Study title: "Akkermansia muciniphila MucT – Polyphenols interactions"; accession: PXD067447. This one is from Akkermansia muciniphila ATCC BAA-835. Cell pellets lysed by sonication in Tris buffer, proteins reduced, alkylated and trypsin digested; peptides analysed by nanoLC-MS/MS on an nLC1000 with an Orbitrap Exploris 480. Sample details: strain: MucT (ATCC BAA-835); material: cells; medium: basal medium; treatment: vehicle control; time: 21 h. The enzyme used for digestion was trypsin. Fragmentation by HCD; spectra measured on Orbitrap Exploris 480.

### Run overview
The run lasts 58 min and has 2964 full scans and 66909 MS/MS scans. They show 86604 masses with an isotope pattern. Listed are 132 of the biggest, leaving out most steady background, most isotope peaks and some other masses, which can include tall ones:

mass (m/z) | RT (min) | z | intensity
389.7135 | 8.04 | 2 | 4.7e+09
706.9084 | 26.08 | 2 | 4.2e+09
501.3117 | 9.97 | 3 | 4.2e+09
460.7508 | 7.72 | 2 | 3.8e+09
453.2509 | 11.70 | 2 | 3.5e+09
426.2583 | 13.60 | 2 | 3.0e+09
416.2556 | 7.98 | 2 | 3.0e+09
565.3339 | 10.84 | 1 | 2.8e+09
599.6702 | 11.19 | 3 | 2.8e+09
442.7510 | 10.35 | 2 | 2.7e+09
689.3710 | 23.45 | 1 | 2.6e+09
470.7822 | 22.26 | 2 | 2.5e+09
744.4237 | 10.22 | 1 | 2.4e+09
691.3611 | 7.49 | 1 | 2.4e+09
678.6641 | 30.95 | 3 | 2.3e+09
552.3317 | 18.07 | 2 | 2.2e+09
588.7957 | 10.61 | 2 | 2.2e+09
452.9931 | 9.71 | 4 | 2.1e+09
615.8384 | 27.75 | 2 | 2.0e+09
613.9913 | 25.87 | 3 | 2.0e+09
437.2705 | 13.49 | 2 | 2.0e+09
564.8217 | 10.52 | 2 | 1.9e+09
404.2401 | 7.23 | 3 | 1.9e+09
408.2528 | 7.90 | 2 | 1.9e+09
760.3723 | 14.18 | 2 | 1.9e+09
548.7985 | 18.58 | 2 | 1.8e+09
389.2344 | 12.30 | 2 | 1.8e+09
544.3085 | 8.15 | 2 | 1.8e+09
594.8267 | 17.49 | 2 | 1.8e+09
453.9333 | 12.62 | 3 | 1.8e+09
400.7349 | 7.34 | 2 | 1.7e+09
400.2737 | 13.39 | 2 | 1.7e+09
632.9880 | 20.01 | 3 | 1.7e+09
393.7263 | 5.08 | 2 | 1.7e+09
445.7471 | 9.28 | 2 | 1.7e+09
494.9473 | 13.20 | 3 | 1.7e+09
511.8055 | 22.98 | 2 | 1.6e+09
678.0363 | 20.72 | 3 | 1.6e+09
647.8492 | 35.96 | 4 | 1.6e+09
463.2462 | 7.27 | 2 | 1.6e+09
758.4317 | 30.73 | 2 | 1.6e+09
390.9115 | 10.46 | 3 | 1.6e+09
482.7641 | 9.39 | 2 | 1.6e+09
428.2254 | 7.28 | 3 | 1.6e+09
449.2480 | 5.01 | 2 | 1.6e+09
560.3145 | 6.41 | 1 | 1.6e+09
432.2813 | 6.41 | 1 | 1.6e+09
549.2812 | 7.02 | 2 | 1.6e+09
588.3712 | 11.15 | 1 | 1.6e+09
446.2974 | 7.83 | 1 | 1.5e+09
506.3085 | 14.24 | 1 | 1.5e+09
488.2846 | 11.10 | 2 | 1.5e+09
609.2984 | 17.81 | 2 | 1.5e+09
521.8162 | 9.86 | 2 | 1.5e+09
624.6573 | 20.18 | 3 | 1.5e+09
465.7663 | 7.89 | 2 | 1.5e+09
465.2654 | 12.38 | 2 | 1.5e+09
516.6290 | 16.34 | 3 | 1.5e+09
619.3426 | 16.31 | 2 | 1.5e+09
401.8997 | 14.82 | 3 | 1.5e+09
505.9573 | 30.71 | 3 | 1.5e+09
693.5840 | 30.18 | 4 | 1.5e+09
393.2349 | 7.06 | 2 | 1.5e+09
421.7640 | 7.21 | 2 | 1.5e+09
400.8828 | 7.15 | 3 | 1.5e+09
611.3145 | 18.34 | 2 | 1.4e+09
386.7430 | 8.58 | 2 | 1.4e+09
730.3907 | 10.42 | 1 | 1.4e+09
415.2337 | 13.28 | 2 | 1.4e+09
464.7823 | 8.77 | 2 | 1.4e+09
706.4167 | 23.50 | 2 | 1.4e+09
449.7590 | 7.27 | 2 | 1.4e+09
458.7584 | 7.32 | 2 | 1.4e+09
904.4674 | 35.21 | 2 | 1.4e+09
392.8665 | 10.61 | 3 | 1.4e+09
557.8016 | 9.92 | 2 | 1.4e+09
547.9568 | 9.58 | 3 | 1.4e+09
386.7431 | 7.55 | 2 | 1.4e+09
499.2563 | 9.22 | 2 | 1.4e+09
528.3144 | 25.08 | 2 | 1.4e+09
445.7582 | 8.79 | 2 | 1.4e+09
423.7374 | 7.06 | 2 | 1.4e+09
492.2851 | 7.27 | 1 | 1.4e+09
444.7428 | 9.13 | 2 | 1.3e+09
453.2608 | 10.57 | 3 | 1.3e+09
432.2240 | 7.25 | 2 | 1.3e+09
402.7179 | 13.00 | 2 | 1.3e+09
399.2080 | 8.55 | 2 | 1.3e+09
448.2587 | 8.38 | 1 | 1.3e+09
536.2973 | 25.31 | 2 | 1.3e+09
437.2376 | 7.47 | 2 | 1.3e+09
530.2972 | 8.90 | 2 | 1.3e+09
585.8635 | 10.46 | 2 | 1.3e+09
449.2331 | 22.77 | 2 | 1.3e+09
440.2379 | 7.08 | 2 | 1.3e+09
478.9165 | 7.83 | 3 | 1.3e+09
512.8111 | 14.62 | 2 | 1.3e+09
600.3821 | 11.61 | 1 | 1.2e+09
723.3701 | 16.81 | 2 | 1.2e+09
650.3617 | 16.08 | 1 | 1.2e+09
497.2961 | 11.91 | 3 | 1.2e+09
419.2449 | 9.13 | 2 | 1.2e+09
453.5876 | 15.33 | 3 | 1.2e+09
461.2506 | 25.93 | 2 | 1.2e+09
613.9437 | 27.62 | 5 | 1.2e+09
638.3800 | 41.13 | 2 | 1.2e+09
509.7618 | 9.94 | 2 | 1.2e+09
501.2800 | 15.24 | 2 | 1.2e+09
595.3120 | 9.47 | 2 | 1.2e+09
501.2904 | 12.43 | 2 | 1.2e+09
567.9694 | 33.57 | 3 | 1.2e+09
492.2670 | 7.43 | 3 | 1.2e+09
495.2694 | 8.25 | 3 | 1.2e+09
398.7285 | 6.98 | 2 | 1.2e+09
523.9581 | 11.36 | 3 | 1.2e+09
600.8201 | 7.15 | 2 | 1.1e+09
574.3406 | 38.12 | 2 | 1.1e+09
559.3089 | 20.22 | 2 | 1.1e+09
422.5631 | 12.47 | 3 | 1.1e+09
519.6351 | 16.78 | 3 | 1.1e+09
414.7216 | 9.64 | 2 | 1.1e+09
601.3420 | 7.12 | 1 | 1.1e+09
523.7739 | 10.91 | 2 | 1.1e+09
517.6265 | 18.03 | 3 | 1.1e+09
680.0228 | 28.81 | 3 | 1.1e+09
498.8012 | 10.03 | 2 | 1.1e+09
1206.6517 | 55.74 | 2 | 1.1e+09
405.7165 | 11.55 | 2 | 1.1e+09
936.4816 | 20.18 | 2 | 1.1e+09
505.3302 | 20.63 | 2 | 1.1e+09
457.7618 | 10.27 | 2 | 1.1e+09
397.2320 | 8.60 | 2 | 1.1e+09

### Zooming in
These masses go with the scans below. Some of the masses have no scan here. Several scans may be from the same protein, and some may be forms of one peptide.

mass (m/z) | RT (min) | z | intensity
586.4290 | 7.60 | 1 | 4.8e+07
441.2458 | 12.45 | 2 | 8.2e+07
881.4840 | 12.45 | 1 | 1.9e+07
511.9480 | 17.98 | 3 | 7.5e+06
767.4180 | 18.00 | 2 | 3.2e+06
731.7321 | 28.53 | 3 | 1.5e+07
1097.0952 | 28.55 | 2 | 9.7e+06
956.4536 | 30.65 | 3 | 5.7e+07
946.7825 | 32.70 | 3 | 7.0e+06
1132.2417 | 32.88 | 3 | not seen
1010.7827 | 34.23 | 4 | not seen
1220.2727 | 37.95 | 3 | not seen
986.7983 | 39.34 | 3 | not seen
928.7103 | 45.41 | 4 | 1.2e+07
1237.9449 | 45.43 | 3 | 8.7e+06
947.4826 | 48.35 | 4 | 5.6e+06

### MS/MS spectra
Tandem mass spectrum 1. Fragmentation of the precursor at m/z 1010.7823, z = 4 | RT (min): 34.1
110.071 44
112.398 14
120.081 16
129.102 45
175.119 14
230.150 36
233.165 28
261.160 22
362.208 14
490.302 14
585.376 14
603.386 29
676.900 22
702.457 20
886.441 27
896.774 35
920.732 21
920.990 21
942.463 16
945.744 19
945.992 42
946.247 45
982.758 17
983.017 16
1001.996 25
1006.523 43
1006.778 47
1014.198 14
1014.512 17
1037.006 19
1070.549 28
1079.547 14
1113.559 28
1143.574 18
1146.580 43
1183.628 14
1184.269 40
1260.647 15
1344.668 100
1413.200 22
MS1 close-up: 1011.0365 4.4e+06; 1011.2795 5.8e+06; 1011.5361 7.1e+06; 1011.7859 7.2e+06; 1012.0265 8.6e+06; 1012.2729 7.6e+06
Annotated peaks: 175.12 y1 | 886.44 y15(2+) | 1037.01 y17(2+) | 1344.67 y22(2+) | 896.77 y22(3+) | 1413.20 y23(2+) | 942.46 y23(3+) | 1070.55 y27(3+) | 1113.56 y28(3+) | 1146.58 y29(3+) | 1184.27 y30(3+) | 1260.65 y32(3+) | 945.74 y32(4+) | 261.16 b2 | 362.21 b3 | 490.30 b4 | 603.39 b5 | 702.46 b6 | 676.90 b12(2+) | 585.38 b5-H2O | 233.17 a2 | 1006.52 parent-NH3(4+) | 230.15 int TK | 110.07 H immonium | 120.08 F immonium | 945.99 y32(4+) iso1 | 946.25 y32(4+) iso2 | 1006.78 parent-NH3(4+) iso1
Peptide matches:
#1 LFTKLVEGITLHPIYNKWDEHSPVMPAGQFPYRR: 0.90
From: Methylmalonyl-CoA mutase (Amuc_1984, B2UNS9)

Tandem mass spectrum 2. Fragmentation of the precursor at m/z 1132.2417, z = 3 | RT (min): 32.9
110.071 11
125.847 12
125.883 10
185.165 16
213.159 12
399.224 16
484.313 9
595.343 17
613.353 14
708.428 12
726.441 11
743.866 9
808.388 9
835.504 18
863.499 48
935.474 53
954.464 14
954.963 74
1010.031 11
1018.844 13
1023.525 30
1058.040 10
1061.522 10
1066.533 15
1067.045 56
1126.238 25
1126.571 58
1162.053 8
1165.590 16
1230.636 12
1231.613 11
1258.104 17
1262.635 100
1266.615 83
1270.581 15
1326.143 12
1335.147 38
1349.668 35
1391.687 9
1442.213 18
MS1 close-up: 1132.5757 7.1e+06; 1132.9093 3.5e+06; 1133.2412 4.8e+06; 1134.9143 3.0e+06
Annotated peaks: 935.47 y8 | 1165.59 y10 | 1262.64 y11 | 1349.67 y12 | 743.87 y13(2+) | 808.39 y14(2+) | 1266.62 y21(2+) | 1335.15 y22(2+) | 1391.69 y23(2+) | 1442.21 y24(2+) | 1061.52 y27(3+) | 213.16 b2 | 399.22 b4 | 613.35 b6 | 726.44 b7 | 863.50 b8 | 1023.53 b17(2+) | 1067.05 b18(2+) | 1230.64 b21(2+) | 1258.10 y21-NH3(2+) | 1326.14 y22-H2O(2+) | 595.34 b6-H2O | 708.43 b7-H2O | 1058.04 b18-H2O(2+) | 185.17 a2 | 835.50 a8 | 1126.24 parent-H2O(3+) | 1126.57 parent-NH3(3+) | 110.07 H immonium
Peptide matches:
#1 LVEGITLHPIYNKWDEHSPVMPAGQFPYR: 0.90
From: Methylmalonyl-CoA mutase (Amuc_1984, B2UNS9)

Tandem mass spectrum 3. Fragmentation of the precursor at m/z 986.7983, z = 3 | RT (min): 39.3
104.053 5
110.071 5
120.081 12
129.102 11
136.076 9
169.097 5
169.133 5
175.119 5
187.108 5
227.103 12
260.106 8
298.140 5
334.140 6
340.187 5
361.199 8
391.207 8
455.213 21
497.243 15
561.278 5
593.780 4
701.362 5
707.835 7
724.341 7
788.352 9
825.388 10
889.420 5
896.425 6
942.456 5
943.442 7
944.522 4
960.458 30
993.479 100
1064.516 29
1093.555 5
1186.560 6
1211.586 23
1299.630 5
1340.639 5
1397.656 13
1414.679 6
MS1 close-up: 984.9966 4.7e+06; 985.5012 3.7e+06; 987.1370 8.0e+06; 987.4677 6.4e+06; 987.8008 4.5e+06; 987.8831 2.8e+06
Annotated peaks: 175.12 y1 | 361.20 y2 | 561.28 y4 | 724.34 y5 | 825.39 y6 | 896.43 y7 | 993.48 y8 | 497.24 y8(2+) | 1064.52 y9 | 1211.59 y10 | 1340.64 y11 | 1397.66 y12 | 260.11 b2 | 889.42 b8 | 960.46 b9 | 1186.56 b11 | 593.78 b11(2+) | 1299.63 b12 | 707.84 b13(2+) | 169.10 int AP | 227.10 int PE | 298.14 int APE | 334.14 int FGE | 340.19 int PEI | 455.21 int PEID | 104.05 M immonium | 120.08 F immonium | 136.08 Y immonium
Peptide matches:
#1 MQQGNKTTAPEIDFGEFAPATYAEWR: 0.99
From: Methylmalonyl-CoA mutase (Amuc_1984, B2UNS9)

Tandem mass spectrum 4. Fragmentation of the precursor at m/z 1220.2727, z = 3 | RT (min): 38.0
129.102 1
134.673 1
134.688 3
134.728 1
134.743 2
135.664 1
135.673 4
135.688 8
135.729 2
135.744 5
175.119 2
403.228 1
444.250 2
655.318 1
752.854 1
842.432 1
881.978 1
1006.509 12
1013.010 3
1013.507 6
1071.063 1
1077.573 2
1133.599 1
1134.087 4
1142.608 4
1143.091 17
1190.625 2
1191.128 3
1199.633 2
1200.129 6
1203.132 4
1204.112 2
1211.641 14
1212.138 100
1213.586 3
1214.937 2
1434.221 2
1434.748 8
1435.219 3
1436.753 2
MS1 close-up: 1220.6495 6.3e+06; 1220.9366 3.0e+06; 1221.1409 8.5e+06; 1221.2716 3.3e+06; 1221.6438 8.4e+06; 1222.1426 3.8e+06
Annotated peaks: 175.12 y1 | 403.23 y3 | 655.32 y5 | 1013.01 y18(2+) | 1204.11 y22-NH3(2+) | 752.85 b14-NH3(2+) | 1013.51 y18(2+) iso1
Peptide matches:
#1 ALGYMEKPCEIAQSIPASSPEDFNAKLLHDLDR: 0.60
#2 something unlisted: 0.40
From: Methylmalonyl-CoA mutase (Amuc_1984, B2UNS9), if the peptide is right

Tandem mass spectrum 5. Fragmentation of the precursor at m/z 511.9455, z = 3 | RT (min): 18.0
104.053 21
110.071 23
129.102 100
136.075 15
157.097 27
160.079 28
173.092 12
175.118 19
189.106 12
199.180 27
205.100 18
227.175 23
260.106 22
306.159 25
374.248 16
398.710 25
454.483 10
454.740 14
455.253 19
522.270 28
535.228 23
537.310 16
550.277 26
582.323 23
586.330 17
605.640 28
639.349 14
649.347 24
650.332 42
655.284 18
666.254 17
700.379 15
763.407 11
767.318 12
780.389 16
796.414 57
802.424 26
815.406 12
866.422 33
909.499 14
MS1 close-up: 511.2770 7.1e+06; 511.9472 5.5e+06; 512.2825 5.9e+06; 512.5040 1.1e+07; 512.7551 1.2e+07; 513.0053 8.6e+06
Annotated peaks: 537.31 y4 | 780.39 y7 | 454.74 y8(2+) | 582.32 y11(2+) | 129.10 y1-H2O | 173.09 a2
Peptide matches:
#1 EAAVAALKGADFDKK: 0.90
From: Methylmalonyl-CoA mutase (Amuc_1984, B2UNS9)
Probably co-isolated: GVCLQVM(+15.99)TR/2 at m/z 511.76, with 157.10 b2 | 175.12 y1 | 260.11 b3 | 522.27 y4 | 650.33 y5 | 866.42 y7

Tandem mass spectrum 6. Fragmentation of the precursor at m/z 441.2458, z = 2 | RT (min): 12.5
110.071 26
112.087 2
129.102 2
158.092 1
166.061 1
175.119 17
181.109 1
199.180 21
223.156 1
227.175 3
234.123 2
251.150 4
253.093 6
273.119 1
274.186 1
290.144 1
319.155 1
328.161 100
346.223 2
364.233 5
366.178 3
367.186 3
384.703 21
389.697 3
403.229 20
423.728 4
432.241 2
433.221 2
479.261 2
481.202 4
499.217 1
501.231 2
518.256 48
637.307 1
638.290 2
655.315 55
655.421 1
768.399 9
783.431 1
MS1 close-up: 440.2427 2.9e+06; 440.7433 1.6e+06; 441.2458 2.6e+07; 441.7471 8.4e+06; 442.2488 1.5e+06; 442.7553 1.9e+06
Annotated peaks: 175.12 y1 | 290.14 y2 | 403.23 y3 | 518.26 y4 | 655.32 y5 | 328.16 y5(2+) | 768.40 y6 | 384.70 y6(2+) | 227.18 b2 | 364.23 b3 | 479.26 b4 | 158.09 y1-NH3 | 273.12 y2-NH3 | 501.23 y4-NH3 | 637.31 y5-H2O | 638.29 y5-NH3 | 319.16 y5-H2O(2+) | 346.22 b3-H2O | 199.18 a2 | 432.24 parent-H2O(2+) | 223.16 int LH-CO | 251.15 int LH | 253.09 int HD | 366.18 int LHD | 481.20 int HDLD | 110.07 H immonium | 112.09 R-NH3 immonium
Peptide matches:
#1 LLHDLDR: 0.99
From: Methylmalonyl-CoA mutase (Amuc_1984, B2UNS9)

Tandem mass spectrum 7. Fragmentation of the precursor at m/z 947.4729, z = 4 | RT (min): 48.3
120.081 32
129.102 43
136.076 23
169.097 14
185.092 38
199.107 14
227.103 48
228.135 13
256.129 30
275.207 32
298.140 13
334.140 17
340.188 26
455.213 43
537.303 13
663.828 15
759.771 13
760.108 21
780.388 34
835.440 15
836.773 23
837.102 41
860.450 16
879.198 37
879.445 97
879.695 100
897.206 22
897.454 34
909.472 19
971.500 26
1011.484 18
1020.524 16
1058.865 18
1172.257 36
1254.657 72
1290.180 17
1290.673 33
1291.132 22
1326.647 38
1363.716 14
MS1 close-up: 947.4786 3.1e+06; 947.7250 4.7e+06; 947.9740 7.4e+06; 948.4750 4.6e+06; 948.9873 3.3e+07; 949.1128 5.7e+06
Annotated peaks: 275.21 y2 | 537.30 y4 | 780.39 y7 | 1254.66 y23(2+) | 836.77 y23(3+) | 1290.18 y24(2+) | 860.45 y24(3+) | 1363.72 y25(2+) | 909.47 y25(3+) | 971.50 y27(3+) | 1020.52 y28(3+) | 1058.87 y29(3+) | 879.20 y32(4+) | 129.10 y1-H2O | 185.09 b2-H2O | 256.13 b3-H2O | 298.14 int APE | 334.14 int FGE | 340.19 int PEI | 120.08 F immonium | 136.08 Y immonium | 837.10 y23(3+) iso1 | 879.45 y32(4+) iso1 | 879.70 y32(4+) iso2 | 1290.67 y24(2+) iso1
Peptide matches:
#1 TTAPEIDFGEFAPATYAEWREAAVAALKGADFDKK: 0.90
From: Methylmalonyl-CoA mutase (Amuc_1984, B2UNS9)

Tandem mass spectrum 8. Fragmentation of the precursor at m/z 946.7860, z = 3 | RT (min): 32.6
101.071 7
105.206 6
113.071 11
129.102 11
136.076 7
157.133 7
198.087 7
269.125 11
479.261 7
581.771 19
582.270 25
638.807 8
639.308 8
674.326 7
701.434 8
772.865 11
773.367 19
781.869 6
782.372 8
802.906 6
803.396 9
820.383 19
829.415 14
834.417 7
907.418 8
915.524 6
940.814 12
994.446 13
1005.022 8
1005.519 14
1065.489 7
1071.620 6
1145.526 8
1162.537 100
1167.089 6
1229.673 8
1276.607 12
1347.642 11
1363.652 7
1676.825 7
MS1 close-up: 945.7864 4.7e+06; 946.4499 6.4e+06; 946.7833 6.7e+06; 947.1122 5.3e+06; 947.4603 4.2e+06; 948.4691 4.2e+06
Annotated peaks: 479.26 y4 | 820.38 y7 | 907.42 y8 | 994.45 y9 | 1065.49 y10 | 1162.54 y11 | 581.77 y11(2+) | 639.31 b11(2+) | 782.37 b14(2+) | 1676.83 b15 | 129.10 y1-H2O | 1145.53 y11-NH3 | 772.87 y15-NH3(2+) | 829.42 y16-NH3(2+) | 773.37 b14-H2O(2+) | 157.13 a2 | 101.07 Q immonium | 136.08 Y immonium | 582.27 y11(2+) iso1
Peptide matches:
#1 ALGYMEK(+42.01)PCEIAQSIPASSPEDFNAK: 0.85
#2 (+42.01)-ALGYMEKPCEIAQSIPASSPEDFNAK: 0.05
These differ only in where the modification sits.
From: Methylmalonyl-CoA mutase (Amuc_1984, B2UNS9)

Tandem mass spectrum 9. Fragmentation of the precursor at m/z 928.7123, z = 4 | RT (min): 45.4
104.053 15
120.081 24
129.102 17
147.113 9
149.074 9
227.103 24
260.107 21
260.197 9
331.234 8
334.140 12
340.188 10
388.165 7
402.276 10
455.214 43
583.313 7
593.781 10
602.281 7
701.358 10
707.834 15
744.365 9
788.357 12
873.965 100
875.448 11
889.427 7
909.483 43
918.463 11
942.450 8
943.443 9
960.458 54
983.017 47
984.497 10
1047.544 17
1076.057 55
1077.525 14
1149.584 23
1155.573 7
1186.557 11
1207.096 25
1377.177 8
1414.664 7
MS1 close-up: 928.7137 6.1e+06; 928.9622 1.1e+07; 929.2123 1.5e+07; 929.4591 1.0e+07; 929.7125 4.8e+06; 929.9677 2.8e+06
Relative to scan 3, this peptide measures about 753.45 Da heavier. Recurring here: scan 3's b2, b8, b9, b11, b11(2+) and b13(2+). Shifted by that mass, divided by the ion's charge: that scan's y8(2+) to 873.97 (y16(2+) here).
Annotated peaks: 147.11 y1 | 260.20 y2 | 331.23 y3 | 402.28 y4 | 873.97 y16(2+) | 909.48 y17(2+) | 983.02 y18(2+) | 1047.54 y19(2+) | 1076.06 y20(2+) | 1149.58 y21(2+) | 1207.10 y22(2+) | 260.11 b2 | 388.17 b3 | 889.43 b8 | 960.46 b9 | 1186.56 b11 | 593.78 b11(2+) | 1414.66 b13 | 707.83 b13(2+) | 129.10 y1-H2O | 942.45 b9-H2O | 227.10 int PE | 334.14 int FGE | 340.19 int PEI | 455.21 int PEID | 602.28 int PEIDF | 104.05 M immonium | 120.08 F immonium
Peptide matches:
#1 MQQGNKTTAPEIDFGEFAPATYAEWREAAVAALK: 0.99
From: Methylmalonyl-CoA mutase (Amuc_1984, B2UNS9)

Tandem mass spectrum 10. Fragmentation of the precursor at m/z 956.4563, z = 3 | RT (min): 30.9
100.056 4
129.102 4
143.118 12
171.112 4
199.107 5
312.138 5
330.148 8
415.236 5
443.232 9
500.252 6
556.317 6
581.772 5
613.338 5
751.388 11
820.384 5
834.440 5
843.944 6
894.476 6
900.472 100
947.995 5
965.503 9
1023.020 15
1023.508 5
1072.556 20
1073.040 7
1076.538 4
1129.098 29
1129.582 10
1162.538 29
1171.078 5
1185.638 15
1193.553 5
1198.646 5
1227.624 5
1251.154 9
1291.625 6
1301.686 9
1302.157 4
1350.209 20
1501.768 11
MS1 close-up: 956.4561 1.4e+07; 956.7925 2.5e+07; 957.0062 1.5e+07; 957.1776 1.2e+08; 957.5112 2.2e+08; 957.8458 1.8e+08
Annotated peaks: 820.38 y7 | 1162.54 y11 | 581.77 y11(2+) | 129.10 y1-H2O
Peptide matches:
#1 ALGYMEKPC(+71.04)EIAQSIPASSPEDFNAK: 0.30
#2 something unlisted: 0.70
From: Methylmalonyl-CoA mutase (Amuc_1984, B2UNS9), if the peptide is right

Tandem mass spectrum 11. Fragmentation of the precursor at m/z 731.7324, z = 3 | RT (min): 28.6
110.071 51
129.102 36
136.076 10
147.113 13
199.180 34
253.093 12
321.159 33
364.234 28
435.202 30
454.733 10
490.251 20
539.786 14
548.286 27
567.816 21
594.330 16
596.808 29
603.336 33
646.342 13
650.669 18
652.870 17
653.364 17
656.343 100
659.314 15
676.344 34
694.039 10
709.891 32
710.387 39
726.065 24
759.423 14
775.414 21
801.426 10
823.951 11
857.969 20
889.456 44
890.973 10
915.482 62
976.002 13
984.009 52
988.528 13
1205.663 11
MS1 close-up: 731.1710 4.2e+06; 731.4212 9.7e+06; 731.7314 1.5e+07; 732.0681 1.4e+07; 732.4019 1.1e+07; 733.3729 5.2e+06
Annotated peaks: 147.11 y1 | 321.16 y2 | 435.20 y3 | 548.29 y4 | 676.34 y5 | 775.41 y6 | 889.46 y7 | 988.53 y8 | 801.43 y14(2+) | 857.97 y15(2+) | 915.48 y16(2+) | 984.01 y17(2+) | 656.34 y17(3+) | 694.04 y18(3+) | 364.23 b3 | 567.82 b10(2+) | 1205.66 b11 | 603.34 b11(2+) | 652.87 b12(2+) | 709.89 b13(2+) | 759.42 b14(2+) | 129.10 y1-H2O | 659.31 y5-NH3 | 594.33 b11-H2O(2+) | 199.18 a2 | 253.09 int HD | 110.07 H immonium | 710.39 b13(2+) iso1
Peptide matches:
#1 LLHDLDRGLTAVNVQLNC(+71.04)K: 0.90
From: Methylmalonyl-CoA mutase (Amuc_1984, B2UNS9)

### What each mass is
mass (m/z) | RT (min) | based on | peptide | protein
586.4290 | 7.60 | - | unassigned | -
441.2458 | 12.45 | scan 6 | LLHDLDR | Methylmalonyl-CoA mutase (B2UNS9)
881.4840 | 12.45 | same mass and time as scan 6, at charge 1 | LLHDLDR | Methylmalonyl-CoA mutase (B2UNS9)
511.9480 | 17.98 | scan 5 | EAAVAALKGADFDKK | Methylmalonyl-CoA mutase (B2UNS9)
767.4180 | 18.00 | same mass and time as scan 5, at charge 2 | EAAVAALKGADFDKK | Methylmalonyl-CoA mutase (B2UNS9)
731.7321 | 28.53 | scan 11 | LLHDLDRGLTAVNVQLNC(+71.04)K | Methylmalonyl-CoA mutase (B2UNS9)
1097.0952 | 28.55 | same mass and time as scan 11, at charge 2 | LLHDLDRGLTAVNVQLNC(+71.04)K | Methylmalonyl-CoA mutase (B2UNS9)
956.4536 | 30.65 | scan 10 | ALGYMEKPC(+71.04)EIAQSIPASSPEDFNAK (only a guess) | Methylmalonyl-CoA mutase (B2UNS9), if the peptide is right
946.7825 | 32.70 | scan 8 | ALGYMEK(+42.01)PCEIAQSIPASSPEDFNAK (site uncertain) | Methylmalonyl-CoA mutase (B2UNS9)
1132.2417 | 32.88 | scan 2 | LVEGITLHPIYNKWDEHSPVMPAGQFPYR | Methylmalonyl-CoA mutase (B2UNS9)
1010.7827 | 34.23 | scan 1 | LFTKLVEGITLHPIYNKWDEHSPVMPAGQFPYRR | Methylmalonyl-CoA mutase (B2UNS9)
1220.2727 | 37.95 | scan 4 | ALGYMEKPCEIAQSIPASSPEDFNAKLLHDLDR (uncertain) | Methylmalonyl-CoA mutase (B2UNS9), if the peptide is right
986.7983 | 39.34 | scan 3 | MQQGNKTTAPEIDFGEFAPATYAEWR | Methylmalonyl-CoA mutase (B2UNS9)
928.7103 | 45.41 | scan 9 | MQQGNKTTAPEIDFGEFAPATYAEWREAAVAALK | Methylmalonyl-CoA mutase (B2UNS9)
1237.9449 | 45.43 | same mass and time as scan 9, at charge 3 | MQQGNKTTAPEIDFGEFAPATYAEWREAAVAALK | Methylmalonyl-CoA mutase (B2UNS9)
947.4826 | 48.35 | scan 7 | TTAPEIDFGEFAPATYAEWREAAVAALKGADFDKK | Methylmalonyl-CoA mutase (B2UNS9)

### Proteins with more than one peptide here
- Scans 1, 2, 3, 5, 6, 7, 8, 9 and 11: 9 peptides of Methylmalonyl-CoA mutase (Amuc_1984, B2UNS9). These scans cover residues 1-75 and 79-123 of its 684 residues. Scans 4 and 10 may belong here too.